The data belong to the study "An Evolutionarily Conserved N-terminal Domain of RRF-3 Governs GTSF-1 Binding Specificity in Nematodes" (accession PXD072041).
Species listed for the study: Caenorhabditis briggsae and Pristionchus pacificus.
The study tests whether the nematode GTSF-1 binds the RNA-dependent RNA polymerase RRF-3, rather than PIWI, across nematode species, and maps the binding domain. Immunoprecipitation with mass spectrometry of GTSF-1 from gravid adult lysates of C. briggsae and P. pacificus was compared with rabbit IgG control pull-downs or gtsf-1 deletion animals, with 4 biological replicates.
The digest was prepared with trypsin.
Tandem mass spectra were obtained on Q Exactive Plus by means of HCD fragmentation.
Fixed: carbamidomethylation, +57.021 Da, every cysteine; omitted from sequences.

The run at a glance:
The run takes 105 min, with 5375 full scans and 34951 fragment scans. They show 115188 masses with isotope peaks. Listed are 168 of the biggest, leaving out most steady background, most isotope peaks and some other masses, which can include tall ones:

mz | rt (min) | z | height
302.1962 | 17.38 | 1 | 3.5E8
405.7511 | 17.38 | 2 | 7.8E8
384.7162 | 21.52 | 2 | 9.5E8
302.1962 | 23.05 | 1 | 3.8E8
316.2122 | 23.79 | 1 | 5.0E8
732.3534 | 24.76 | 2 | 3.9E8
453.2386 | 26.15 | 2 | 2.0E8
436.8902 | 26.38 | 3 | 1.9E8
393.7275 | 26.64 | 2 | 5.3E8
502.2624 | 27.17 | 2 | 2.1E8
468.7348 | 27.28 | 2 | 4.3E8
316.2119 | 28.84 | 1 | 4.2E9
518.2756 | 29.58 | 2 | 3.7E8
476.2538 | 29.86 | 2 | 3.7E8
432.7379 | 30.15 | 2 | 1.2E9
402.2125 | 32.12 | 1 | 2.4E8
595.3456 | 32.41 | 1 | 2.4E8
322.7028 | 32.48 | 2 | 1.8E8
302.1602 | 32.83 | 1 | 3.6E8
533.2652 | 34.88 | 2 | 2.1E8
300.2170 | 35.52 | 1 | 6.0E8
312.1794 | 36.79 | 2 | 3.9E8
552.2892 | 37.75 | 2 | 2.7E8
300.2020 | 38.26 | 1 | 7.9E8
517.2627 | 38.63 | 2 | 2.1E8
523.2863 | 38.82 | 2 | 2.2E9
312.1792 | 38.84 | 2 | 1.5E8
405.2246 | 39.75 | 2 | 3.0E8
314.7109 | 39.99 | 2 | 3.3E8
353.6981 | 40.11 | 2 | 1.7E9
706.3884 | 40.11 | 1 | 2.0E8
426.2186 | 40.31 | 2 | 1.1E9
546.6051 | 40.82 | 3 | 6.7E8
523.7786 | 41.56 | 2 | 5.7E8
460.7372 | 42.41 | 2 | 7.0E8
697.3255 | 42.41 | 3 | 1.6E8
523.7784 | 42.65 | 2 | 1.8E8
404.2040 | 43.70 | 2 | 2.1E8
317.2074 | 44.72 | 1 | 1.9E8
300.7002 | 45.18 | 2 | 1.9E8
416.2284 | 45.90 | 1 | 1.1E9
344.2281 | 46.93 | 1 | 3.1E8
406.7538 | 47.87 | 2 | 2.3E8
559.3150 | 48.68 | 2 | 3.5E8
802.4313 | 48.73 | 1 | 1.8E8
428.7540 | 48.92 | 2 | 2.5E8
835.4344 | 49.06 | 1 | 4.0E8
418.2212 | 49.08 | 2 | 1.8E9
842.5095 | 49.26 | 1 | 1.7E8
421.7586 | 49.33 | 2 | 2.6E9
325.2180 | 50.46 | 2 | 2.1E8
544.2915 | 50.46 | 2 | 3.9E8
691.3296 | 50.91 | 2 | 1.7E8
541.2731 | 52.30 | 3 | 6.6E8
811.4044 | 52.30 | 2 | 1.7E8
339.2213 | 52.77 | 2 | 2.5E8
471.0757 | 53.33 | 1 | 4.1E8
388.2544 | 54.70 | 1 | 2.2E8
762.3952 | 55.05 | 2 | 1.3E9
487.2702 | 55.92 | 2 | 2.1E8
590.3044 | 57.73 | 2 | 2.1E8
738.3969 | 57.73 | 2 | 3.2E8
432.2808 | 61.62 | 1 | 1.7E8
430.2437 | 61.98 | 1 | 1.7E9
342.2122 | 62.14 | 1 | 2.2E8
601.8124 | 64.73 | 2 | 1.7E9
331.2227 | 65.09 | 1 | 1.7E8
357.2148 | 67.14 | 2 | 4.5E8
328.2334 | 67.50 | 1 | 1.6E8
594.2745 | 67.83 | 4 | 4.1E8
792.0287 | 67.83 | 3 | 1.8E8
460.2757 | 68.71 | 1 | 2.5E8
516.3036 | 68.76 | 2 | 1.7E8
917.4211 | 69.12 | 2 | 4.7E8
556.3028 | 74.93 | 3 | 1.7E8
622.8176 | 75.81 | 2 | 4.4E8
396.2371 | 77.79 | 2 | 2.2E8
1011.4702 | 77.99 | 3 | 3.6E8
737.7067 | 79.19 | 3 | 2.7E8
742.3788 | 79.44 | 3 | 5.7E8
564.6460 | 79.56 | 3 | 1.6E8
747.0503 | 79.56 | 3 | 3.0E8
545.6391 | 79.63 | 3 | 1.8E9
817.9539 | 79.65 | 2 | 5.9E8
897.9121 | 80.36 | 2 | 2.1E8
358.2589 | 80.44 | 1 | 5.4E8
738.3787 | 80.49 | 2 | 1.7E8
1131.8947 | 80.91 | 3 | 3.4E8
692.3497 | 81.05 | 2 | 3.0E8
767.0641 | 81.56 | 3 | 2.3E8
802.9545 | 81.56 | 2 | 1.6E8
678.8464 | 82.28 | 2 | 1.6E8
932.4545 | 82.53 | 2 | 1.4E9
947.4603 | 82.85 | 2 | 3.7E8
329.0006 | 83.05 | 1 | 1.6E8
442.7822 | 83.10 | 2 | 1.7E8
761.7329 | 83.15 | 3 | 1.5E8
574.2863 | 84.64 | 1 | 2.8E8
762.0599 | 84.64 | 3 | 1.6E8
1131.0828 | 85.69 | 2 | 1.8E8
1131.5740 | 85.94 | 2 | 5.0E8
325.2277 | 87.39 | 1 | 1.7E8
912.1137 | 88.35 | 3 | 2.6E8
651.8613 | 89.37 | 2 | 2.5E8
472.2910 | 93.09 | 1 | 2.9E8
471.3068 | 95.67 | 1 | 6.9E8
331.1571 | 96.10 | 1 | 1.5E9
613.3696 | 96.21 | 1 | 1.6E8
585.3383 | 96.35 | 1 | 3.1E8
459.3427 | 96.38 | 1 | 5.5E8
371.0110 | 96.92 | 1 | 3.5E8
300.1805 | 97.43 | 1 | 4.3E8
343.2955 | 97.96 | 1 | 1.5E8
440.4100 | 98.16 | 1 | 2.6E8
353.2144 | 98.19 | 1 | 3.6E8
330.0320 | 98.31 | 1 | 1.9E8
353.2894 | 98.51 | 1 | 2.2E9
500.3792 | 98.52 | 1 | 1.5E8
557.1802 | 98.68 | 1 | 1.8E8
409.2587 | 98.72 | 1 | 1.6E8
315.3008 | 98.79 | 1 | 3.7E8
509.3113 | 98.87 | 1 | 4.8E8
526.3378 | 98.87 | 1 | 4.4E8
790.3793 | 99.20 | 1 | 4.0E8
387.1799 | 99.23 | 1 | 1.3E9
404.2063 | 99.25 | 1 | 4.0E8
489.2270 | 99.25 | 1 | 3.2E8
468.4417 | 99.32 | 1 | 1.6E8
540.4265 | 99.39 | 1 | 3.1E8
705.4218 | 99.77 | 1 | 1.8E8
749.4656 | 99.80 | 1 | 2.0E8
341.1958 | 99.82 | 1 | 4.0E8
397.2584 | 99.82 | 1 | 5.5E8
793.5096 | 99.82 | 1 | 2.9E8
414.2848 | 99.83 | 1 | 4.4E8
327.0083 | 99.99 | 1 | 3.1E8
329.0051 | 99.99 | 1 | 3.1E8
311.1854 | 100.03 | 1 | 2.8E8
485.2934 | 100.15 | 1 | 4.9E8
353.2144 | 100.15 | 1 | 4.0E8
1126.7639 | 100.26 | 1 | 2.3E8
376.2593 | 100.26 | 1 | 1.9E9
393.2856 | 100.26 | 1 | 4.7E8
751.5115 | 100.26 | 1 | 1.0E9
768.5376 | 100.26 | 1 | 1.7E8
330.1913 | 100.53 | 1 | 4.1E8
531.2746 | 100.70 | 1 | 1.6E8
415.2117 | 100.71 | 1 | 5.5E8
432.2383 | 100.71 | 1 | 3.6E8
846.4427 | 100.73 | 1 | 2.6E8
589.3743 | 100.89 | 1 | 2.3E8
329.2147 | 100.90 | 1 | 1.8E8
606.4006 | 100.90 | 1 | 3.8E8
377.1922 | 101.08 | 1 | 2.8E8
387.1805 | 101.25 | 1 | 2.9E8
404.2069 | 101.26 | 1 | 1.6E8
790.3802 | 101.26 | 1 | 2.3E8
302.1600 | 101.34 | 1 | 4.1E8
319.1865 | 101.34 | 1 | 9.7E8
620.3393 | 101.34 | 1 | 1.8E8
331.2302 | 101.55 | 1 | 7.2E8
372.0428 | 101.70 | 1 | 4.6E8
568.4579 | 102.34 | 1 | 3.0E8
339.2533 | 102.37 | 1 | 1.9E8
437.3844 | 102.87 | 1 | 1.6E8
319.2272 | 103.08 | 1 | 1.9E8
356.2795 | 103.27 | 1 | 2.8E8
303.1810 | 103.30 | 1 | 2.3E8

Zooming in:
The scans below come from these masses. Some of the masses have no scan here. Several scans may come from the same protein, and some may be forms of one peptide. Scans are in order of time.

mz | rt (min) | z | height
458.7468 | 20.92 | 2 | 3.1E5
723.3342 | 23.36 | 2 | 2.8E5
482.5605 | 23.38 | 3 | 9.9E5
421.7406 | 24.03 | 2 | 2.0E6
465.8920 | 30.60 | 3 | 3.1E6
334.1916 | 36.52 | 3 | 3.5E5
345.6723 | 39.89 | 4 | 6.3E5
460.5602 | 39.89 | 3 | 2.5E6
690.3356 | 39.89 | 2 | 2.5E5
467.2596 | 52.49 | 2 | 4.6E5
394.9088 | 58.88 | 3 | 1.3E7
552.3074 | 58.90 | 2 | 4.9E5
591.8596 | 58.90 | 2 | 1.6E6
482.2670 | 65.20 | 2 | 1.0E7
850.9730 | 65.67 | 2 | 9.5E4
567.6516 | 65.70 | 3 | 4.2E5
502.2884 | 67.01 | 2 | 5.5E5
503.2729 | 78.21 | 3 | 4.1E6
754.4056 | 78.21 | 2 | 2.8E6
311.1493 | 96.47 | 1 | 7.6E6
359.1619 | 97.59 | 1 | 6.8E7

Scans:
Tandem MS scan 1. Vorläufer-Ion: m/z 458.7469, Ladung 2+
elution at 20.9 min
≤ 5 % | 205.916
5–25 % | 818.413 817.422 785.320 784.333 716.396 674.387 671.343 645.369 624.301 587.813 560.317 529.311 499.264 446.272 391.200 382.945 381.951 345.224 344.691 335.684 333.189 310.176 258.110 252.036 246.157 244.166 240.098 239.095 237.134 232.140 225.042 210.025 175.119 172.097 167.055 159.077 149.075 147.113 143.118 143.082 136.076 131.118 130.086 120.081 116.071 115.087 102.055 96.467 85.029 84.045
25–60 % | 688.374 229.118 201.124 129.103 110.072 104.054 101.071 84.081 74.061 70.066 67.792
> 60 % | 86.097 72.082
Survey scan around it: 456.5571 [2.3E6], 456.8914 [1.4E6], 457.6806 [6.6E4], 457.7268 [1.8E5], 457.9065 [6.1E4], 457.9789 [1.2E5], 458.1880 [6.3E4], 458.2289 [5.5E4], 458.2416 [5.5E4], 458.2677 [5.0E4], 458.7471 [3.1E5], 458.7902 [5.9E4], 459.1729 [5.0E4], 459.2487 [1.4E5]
Peak assignments:
imm. V 72.082
imm. T 74.061
imm. E-H2O 84.045
imm. L/I 86.097
imm. Q 101.071
imm. E 102.055
y1 175.119
a2 201.124
b2 229.118
y2 232.140
y6-H2O++ 335.684
y6++ 344.691
y3 345.224
y4 446.272
y5 560.317
y6-NH3 671.343
y6 688.374
y7 817.422
Rank 1: VEQNTLGR - 99%
Protein: alkaline phosphatase (WBGene00101800, A0A2A6CBC7, Pristionchus pacificus)

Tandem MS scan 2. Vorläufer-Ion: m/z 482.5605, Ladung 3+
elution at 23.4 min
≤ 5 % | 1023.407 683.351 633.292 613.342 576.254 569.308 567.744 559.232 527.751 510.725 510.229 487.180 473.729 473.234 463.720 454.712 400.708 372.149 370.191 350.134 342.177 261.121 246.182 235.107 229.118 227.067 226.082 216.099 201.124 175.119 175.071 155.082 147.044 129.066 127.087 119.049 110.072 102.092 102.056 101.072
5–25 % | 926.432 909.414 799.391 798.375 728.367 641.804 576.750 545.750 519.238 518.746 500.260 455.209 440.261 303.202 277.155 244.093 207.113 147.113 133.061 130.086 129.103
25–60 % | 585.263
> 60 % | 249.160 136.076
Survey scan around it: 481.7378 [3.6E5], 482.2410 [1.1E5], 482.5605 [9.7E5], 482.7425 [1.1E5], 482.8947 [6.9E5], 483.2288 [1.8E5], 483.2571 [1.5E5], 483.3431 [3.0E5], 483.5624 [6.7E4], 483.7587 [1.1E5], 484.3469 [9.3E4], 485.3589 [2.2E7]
Peak assignments:
imm. Q 101.072
imm. E 102.056
imm. H 110.072
y1-H2O 129.103
y1-NH3 130.086
imm. Y 136.076
y1 147.113
int ID-CO 201.124
int DQ-CO 216.099
int ID 229.118
int DQ 244.093
y2 246.182
a2 249.160
b2 277.155
y3 303.202
y6++ 342.177
int DQQ 372.149
y4 440.261
y8-H2O++ 454.712
y8-NH3++ 455.209
y8++ 463.720
int DQQD 487.180
y9-H2O++ 518.746
y9-NH3++ 519.238
y9++ 527.751
y5 569.308
y10-H2O++ 576.254
y10-NH3++ 576.750
y10++ 585.263
y11-NH3++ 633.292
y11++ 641.804
y6 683.351
y7 798.375
y8-NH3 909.414
y8 926.432
Rank 1: YIDQQDNEHGVK - 99%
Protein: methylenetetrahydrofolate reductase (NADPH) (WBGene00105562, A0A2A6CWW5, Pristionchus pacificus)
Probably mixed in: YADLSHTR [z=2] - y1 175.119, b2 235.107, b3 350.134, y4 500.260, y5 613.342, y6 728.367

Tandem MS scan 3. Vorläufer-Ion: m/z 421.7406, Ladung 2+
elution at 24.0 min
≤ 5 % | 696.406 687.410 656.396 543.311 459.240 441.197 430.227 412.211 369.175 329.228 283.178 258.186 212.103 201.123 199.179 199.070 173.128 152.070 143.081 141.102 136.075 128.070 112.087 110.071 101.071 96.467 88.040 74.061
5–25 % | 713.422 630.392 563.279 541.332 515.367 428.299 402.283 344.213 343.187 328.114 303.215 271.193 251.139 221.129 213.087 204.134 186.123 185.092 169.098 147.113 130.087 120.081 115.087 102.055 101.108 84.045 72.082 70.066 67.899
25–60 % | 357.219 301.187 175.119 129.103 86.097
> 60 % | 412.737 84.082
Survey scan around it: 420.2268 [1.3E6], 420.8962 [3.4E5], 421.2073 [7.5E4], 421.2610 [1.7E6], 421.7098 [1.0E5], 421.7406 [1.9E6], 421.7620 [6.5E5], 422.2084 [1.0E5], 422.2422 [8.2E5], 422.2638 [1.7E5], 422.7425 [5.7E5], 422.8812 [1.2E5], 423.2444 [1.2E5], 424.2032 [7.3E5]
Peak assignments:
imm. P 70.066
imm. V 72.082
imm. K-NH3 84.082
imm. L/I 86.097
a1 88.040
imm. K 101.108
imm. R-NH3 112.087
y1 175.119
a2 185.092
b2 213.087
y4++ 258.186
b3 328.114
y3 402.283
prec-H2O++ 412.737
b4 441.197
y4 515.367
y5 630.392
Rank 1: DPDLKVR - 75%
Protein: TATA-binding protein interacting (TIP20) domain-containing protein (L3Y34_009525, A0AAE9D1N0, Caenorhabditis briggsae), if the peptide is right
Probably mixed in: KGLIEPGK [z=2] - y1 147.113, b2 186.123, y2 204.134, y3 301.187, y4 430.227, b5 541.332, y5 543.311, y6 656.396, y7 713.422

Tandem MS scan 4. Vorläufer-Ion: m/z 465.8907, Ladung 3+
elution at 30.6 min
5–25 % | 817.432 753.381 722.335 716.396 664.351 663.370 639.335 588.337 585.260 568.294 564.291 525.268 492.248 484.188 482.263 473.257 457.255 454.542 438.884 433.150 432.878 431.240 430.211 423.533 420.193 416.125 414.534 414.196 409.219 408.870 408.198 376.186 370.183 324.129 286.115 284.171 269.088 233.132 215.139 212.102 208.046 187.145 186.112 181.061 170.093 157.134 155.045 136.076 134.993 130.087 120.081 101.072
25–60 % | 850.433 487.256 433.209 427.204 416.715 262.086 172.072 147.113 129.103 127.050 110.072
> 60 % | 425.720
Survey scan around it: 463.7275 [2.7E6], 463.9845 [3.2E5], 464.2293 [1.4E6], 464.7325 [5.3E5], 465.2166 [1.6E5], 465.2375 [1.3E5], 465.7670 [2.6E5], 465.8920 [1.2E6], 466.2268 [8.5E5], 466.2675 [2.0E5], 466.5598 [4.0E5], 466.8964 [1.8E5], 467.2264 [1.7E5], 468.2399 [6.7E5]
Peak assignments:
imm. H 110.072
imm. F 120.081
y1-H2O 129.103
y1-NH3 130.087
y1 147.113
b2-NH3 155.045
b2 172.072
b3-NH3 269.088
y2 284.171
b3 286.115
y10+++ 408.870
b4-NH3 416.125
y7++ 425.720
y3 431.240
b4 433.150
y8++ 482.263
y4 568.294
y5 639.335
y6 753.381
y7 850.433
Rank 1: GNNM[+15.9949]IPNAHFHK - 99%
Protein: 60S ribosomal protein L13 (WBGene00204999, A0A2A6BUB5, Pristionchus pacificus)

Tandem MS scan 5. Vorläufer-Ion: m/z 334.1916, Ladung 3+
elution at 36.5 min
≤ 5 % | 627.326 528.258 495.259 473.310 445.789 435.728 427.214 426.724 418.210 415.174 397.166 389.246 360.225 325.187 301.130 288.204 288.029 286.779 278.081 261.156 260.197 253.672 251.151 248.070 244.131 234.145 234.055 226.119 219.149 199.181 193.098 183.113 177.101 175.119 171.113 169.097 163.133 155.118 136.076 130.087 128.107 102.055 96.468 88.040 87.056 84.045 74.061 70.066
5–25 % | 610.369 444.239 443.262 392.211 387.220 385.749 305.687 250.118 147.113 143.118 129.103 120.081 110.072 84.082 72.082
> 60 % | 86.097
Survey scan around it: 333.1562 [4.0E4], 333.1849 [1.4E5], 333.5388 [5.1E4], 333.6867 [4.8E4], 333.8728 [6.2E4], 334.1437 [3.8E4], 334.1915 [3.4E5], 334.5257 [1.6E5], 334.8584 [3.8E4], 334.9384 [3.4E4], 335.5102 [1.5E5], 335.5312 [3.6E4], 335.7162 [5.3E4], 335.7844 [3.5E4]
Peak assignments:
imm. V 72.082
y1++ 74.061
imm. K-NH3 84.082
imm. L/I 86.097
imm. N 87.056
imm. H 110.072
y1-H2O 129.103
y1-NH3 130.087
imm. Y 136.076
y1 147.113
y2-NH3 244.131
int HI 251.151
y2 261.156
int YH 301.130
y5++ 305.687
y3 360.225
y6++ 387.220
int NYH 415.174
y7-NH3++ 435.728
y7++ 444.239
y4 473.310
b4 528.258
y5 610.369
Rank 1: INYHIVNK - 99%
Protein: methylenetetrahydrofolate reductase (NADPH) (WBGene00105562, A0A2A6CWW5, Pristionchus pacificus)

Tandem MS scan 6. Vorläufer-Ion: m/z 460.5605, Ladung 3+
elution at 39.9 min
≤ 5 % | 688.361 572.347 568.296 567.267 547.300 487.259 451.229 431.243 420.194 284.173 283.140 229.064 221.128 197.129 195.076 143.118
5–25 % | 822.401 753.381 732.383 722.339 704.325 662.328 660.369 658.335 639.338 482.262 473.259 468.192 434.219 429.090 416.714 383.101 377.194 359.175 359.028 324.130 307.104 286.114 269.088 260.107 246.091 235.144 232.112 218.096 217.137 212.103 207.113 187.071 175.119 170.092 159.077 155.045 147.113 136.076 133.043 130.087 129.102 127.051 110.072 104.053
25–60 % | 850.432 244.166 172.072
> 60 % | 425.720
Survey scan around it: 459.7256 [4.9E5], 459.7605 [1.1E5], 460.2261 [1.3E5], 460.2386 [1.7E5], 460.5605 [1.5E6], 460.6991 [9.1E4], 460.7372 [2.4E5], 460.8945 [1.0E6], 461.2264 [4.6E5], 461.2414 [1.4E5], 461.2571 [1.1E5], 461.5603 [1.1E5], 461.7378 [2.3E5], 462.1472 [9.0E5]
Relative to scan 4, this peptide measures about 15.99 Da lighter. The peaks in common include that scan's y2, y3, y4, y5, y6, y7, y7++ and y8++.
Peak assignments:
imm. M 104.053
imm. H 110.072
y1-H2O 129.102
y1-NH3 130.087
y1 147.113
b2-NH3 155.045
b2 172.072
int PN 212.103
int NM-CO 218.096
int NM 246.091
b3-NH3 269.088
int PNA 283.140
y2 284.173
b3 286.114
int NMI 359.175
y6++ 377.194
y7++ 425.720
y3 431.243
y8++ 482.262
int PNAHF 567.267
y4 568.296
y5 639.338
int PNAHFH 704.325
y6 753.381
y7 850.432
Rank 1: GNNMIPNAHFHK - 99%
Protein: 60S ribosomal protein L13 (WBGene00204999, A0A2A6BUB5, Pristionchus pacificus)

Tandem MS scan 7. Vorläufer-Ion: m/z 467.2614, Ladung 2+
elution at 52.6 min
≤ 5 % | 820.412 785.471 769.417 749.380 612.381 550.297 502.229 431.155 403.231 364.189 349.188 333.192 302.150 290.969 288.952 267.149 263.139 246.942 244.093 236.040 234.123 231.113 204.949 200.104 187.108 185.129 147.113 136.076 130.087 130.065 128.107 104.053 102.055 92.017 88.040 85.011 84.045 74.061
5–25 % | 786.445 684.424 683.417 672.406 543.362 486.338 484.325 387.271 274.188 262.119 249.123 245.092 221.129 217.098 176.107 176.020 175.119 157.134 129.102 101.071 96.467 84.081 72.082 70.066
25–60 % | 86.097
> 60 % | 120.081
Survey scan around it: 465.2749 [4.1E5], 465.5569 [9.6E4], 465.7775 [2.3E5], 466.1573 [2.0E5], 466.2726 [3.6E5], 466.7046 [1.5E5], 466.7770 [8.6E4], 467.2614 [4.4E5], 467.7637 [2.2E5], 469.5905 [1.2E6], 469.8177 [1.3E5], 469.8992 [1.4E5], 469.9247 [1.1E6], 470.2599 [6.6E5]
Peak assignments:
imm. V 72.082
imm. E-H2O 84.045
imm. L/I 86.097
imm. E 102.055
imm. F 120.081
y1 175.119
a2 234.123
int NE 244.093
b2-NH3 245.092
b2 262.119
y2 274.188
y3 387.271
b4-NH3 431.155
y4 486.338
y5 543.362
y6 672.406
y7-NH3 769.417
y7 786.445
Rank 1: FNEGVIVR - 99%
Protein: Galectin (WBGene00097505, A0A2A6CXA3, Pristionchus pacificus)

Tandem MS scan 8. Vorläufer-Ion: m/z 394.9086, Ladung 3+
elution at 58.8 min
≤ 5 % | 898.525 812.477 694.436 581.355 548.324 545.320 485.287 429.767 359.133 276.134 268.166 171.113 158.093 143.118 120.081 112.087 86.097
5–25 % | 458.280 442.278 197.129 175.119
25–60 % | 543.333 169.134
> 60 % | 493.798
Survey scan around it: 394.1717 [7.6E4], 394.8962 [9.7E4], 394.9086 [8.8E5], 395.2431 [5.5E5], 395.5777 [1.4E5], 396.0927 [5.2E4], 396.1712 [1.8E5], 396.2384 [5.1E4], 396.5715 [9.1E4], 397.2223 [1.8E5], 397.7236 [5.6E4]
Peak assignments:
imm. L/I 86.097
imm. R-NH3 112.087
imm. F 120.081
int VA-CO 143.118
y1-NH3 158.093
a2 169.134
int VA 171.113
y1 175.119
b2 197.129
b3 268.166
int AGF 276.134
y7++ 429.767
y4 442.278
y8++ 458.280
y9-NH3++ 485.287
y9++ 493.798
y10++ 543.333
y5-NH3 581.355
y6-NH3 694.436
y8-NH3 898.525
Rank 1: PVAGFLRPAVR - 99%
Protein: 60S ribosomal protein L13 (WBGene00204999, A0A2A6BUB5, Pristionchus pacificus)

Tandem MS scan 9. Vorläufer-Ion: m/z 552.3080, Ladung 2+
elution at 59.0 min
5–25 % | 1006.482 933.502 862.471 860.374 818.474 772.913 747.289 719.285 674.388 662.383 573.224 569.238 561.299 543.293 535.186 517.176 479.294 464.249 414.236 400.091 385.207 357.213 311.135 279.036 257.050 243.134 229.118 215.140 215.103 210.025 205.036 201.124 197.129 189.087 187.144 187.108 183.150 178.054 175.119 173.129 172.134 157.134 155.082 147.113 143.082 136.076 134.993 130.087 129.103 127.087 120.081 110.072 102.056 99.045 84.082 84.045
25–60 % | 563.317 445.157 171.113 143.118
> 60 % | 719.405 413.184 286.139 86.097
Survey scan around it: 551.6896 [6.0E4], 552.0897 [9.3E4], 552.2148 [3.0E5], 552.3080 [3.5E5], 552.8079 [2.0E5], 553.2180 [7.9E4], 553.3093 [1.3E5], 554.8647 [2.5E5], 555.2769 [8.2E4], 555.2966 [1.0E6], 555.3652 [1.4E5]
Peak assignments:
imm. L/I 86.097
a2 143.118
b2 171.113
y1 175.119
int VS 187.108
int ST 189.087
int LD-CO 201.124
int DV 215.103
int LD 229.118
b3 286.139
a4 357.213
b4 385.207
y4 464.249
y5 563.317
y6 662.383
y7 719.405
y8 818.474
y9 933.502
Rank 1: GLDVGVVSTTR - 99%
Protein: alkaline phosphatase (WBGene00101800, A0A2A6CBC7, Pristionchus pacificus)

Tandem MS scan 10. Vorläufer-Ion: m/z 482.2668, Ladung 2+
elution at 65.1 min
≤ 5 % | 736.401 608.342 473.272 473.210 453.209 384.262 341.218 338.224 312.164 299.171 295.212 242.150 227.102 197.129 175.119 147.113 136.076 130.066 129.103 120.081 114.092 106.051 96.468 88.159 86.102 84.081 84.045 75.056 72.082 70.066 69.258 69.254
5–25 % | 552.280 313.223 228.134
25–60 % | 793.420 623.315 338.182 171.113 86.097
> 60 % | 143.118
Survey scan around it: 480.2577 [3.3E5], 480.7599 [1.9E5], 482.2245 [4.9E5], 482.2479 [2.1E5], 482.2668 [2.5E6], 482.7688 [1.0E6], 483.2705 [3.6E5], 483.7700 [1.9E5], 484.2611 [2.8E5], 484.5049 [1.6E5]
Peak assignments:
imm. V 72.082
imm. L/I 86.097
imm. Y 136.076
a2 143.118
b2 171.113
y1 175.119
b3 228.134
int GIA 242.150
y5++ 312.164
a4 313.223
y2 338.182
b4 341.218
y3 453.209
y4 552.280
b7-H2O 608.342
y5 623.315
y6 736.401
y7 793.420
Rank 1: GIGIAVDYR - 99%
Protein: 60S ribosomal protein L13 (WBGene00204999, A0A2A6BUB5, Pristionchus pacificus)

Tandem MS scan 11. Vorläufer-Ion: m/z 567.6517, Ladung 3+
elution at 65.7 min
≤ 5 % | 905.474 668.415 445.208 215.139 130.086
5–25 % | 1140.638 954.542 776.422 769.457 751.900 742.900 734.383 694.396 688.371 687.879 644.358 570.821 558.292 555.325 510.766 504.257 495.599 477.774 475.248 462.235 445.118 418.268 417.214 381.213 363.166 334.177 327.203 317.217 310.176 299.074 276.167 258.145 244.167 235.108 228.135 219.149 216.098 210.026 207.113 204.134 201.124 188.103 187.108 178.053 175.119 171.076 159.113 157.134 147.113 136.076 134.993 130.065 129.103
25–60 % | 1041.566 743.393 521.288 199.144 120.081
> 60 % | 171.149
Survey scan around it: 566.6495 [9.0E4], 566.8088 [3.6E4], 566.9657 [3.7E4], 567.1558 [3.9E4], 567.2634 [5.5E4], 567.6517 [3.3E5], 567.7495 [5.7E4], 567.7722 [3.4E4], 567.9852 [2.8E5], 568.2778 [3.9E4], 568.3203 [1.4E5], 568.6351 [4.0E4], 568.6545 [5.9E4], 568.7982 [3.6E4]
Peak assignments:
imm. F 120.081
y1-H2O 129.103
y1-NH3 130.086
y1 147.113
y3++ 159.113
a2 171.149
y2-NH3 187.108
int QS-CO 188.103
b2 199.144
y4-NH3++ 201.124
y2 204.134
int SF-CO 207.113
int TI 215.139
int QS 216.098
int VQ 228.135
int SF 235.108
b3-NH3 310.176
y3 317.217
b3 327.203
int SFV 334.177
int QSF 363.166
y4 418.268
int VQSF 462.235
y9++ 477.774
y10++ 521.288
y5 555.325
y11++ 570.821
y12++ 644.358
y6 668.415
y13++ 687.879
y14-H2O++ 742.900
y14-NH3++ 743.393
y14++ 751.900
y7 769.457
y9 954.542
y10 1041.566
y11 1140.638
Rank 1: VVQSFVSGQTIHTLGK - 99%
Protein: Galectin (WBGene00097505, A0A2A6CXA3, Pristionchus pacificus)

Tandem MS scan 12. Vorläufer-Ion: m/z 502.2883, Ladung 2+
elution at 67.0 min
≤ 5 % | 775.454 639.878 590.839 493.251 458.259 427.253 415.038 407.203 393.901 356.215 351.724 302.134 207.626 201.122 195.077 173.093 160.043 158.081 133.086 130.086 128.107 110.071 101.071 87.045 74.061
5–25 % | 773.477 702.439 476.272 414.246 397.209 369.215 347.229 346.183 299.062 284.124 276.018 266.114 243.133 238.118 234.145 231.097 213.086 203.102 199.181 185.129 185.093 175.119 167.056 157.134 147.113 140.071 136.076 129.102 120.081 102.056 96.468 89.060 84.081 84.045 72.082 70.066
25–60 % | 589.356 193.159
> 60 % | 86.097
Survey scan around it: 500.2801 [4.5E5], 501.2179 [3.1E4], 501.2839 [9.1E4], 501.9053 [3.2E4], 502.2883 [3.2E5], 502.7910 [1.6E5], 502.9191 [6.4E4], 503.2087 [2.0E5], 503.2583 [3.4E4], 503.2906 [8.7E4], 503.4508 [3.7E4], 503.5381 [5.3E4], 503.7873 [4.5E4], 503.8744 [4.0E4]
Peak assignments:
imm. T 74.061
imm. E-H2O 84.045
imm. K-NH3 84.081
imm. L/I 86.097
a1 102.056
y1-H2O 129.102
y1-NH3 130.086
y1 147.113
int AL-CO 157.134
int TA 173.093
int AL 185.129
int LS 201.122
a2 203.102
b2-H2O 213.086
b2 231.097
y2 234.145
int LE 243.133
b3-H2O 284.124
b3 302.134
y3 347.229
y6++ 351.724
int LLE 356.215
b4-H2O 397.209
int ALLE 427.253
y4-H2O 458.259
y4 476.272
y5 589.356
y6 702.439
y7 773.477
Rank 1: ETALLELSK - 99%
Protein: DNA-directed RNA polymerase subunit beta (WBGene00101647, A0A2A6CDL1, Pristionchus pacificus)

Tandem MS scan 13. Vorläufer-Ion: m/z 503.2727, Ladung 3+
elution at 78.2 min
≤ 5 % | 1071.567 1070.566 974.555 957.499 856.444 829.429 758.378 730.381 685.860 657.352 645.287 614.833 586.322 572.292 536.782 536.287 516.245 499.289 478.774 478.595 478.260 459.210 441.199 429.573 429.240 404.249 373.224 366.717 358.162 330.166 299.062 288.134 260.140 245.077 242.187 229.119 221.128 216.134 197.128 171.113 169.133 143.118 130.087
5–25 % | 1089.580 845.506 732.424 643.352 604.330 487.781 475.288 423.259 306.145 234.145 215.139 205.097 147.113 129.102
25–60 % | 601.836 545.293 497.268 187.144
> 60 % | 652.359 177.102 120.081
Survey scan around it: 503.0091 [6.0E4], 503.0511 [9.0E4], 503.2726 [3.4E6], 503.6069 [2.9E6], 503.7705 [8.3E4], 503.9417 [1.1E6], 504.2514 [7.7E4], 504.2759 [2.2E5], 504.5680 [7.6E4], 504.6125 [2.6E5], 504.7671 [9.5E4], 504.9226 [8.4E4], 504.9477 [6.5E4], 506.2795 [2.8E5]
Peak assignments:
imm. F 120.081
y1-H2O 129.102
y1-NH3 130.087
int GI-CO 143.118
y1 147.113
int GI 171.113
a2 177.102
int TL-CO 187.144
int TL-H2O 197.128
b2 205.097
int TL 215.139
y2-H2O 216.134
int LD 229.119
y2 234.145
int LK 242.187
int DE 245.077
b3-H2O 288.134
b3 306.145
int TLD 330.166
int LDE 358.162
y7++ 366.717
y4 404.249
y8++ 423.259
int TLDE 459.210
y5 475.288
y9-H2O++ 478.774
y9++ 487.781
prec-H2O+++ 497.268
b5-H2O 516.245
y10-H2O++ 536.287
y10-NH3++ 536.782
y10++ 545.293
b11-H2O++ 572.292
y6-H2O 586.322
y11++ 601.836
y6 604.330
y12-H2O++ 643.352
b6-H2O 645.287
y12++ 652.359
y7 732.424
b7-H2O 758.378
y8 845.506
y9 974.555
y10-H2O 1071.567
y10 1089.580
Rank 1: GFTLDELKEAGISK - 99%
Protein: 60S ribosomal protein L13 (WBGene00204999, A0A2A6BUB5, Pristionchus pacificus)

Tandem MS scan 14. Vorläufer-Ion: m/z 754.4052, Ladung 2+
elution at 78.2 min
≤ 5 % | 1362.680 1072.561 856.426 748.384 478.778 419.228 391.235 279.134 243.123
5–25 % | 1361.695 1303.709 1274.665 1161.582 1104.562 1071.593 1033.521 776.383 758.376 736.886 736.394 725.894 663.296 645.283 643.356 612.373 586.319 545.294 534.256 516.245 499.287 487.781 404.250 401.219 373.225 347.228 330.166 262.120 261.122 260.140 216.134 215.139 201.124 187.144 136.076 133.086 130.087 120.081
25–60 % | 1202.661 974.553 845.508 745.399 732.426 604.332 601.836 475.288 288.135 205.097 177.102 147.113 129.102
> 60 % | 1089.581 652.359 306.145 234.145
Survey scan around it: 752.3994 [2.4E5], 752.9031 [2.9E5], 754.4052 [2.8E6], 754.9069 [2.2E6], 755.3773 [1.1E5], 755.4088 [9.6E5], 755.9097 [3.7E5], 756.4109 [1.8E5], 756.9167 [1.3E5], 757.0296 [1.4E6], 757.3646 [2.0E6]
The same neutral mass as scan 13, in a different charge state and at about the same time. The peaks in common include that scan's y7, y8, y9, y9++, y10, y10++, y11++ and y12++.
Peak assignments:
imm. F 120.081
y1-H2O 129.102
y1-NH3 130.087
y1 147.113
a2 177.102
int TL-CO 187.144
int IS 201.124
b2 205.097
int TL 215.139
y2-H2O 216.134
y2 234.145
b3-H2O 288.135
b3 306.145
int TLD 330.166
y3 347.228
a4 391.235
b4-H2O 401.219
y4 404.250
b4 419.228
y5 475.288
y9-H2O++ 478.778
y9++ 487.781
b5-H2O 516.245
b5 534.256
y10++ 545.294
y6-H2O 586.319
y11++ 601.836
y6 604.332
y12-H2O++ 643.356
b6-H2O 645.283
y12++ 652.359
b6 663.296
y13++ 725.894
y7 732.426
prec-H2O++ 745.399
a7 748.384
b7-H2O 758.376
b7 776.383
y8 845.508
y9 974.553
b9 1033.521
y10-NH3 1072.561
y10 1089.581
b10 1104.562
b11 1161.582
y11 1202.661
b12 1274.665
y12 1303.709
b13 1361.695
Rank 1: GFTLDELKEAGISK - 99%
Protein: 60S ribosomal protein L13 (WBGene00204999, A0A2A6BUB5, Pristionchus pacificus)

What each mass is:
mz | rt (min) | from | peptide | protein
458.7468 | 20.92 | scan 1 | VEQNTLGR | alkaline phosphatase (A0A2A6CBC7)
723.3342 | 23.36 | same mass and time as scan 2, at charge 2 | YIDQQDNEHGVK | methylenetetrahydrofolate reductase (NADPH) (A0A2A6CWW5)
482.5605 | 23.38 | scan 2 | YIDQQDNEHGVK | methylenetetrahydrofolate reductase (NADPH) (A0A2A6CWW5)
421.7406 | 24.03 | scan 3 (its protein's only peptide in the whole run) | DPDLKVR (uncertain) | TATA-binding protein interacting (TIP20) domain-containing protein (A0AAE9D1N0), if the peptide is right (rests on one peptide)
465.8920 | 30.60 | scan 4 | GNNM[+15.9949]IPNAHFHK | 60S ribosomal protein L13 (A0A2A6BUB5)
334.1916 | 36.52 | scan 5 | INYHIVNK | methylenetetrahydrofolate reductase (NADPH) (A0A2A6CWW5)
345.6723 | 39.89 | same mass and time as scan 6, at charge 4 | GNNMIPNAHFHK | 60S ribosomal protein L13 (A0A2A6BUB5)
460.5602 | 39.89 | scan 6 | GNNMIPNAHFHK | 60S ribosomal protein L13 (A0A2A6BUB5)
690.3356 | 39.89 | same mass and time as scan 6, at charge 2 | GNNMIPNAHFHK | 60S ribosomal protein L13 (A0A2A6BUB5)
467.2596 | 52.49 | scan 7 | FNEGVIVR | Galectin (A0A2A6CXA3)
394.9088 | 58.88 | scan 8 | PVAGFLRPAVR | 60S ribosomal protein L13 (A0A2A6BUB5)
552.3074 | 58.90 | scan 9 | GLDVGVVSTTR | alkaline phosphatase (A0A2A6CBC7)
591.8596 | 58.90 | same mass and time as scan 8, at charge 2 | PVAGFLRPAVR | 60S ribosomal protein L13 (A0A2A6BUB5)
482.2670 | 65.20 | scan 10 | GIGIAVDYR | 60S ribosomal protein L13 (A0A2A6BUB5)
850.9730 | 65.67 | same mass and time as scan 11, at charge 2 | VVQSFVSGQTIHTLGK | Galectin (A0A2A6CXA3)
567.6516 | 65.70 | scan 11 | VVQSFVSGQTIHTLGK | Galectin (A0A2A6CXA3)
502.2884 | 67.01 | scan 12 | ETALLELSK | DNA-directed RNA polymerase subunit beta (A0A2A6CDL1)
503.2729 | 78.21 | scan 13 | GFTLDELKEAGISK | 60S ribosomal protein L13 (A0A2A6BUB5)
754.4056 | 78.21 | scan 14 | GFTLDELKEAGISK | 60S ribosomal protein L13 (A0A2A6BUB5)
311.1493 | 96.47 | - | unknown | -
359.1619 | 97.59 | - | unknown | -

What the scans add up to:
- Scans 1 and 9: 2 peptides of alkaline phosphatase (WBGene00101800, A0A2A6CBC7, Pristionchus pacificus). These scans cover residues 122-129 and 157-167 of its 515 residues.
- Scans 2 and 5: 2 peptides of methylenetetrahydrofolate reductase (NADPH) (WBGene00105562, A0A2A6CWW5, Pristionchus pacificus). These scans cover residues 480-491 and 580-587 of its 707 residues.
- Scans 4, 6, 8, 10, 13 and 14: 4 peptides of 60S ribosomal protein L13 (WBGene00204999, A0A2A6BUB5, Pristionchus pacificus). These scans cover residues 5-16, 50-60, 75-88 and 93-101 of its 211 residues.
- Scans 7 and 11: 2 peptides of Galectin (WBGene00097505, A0A2A6CXA3, Pristionchus pacificus). These scans cover residues 60-75 and 241-248 of its 327 residues.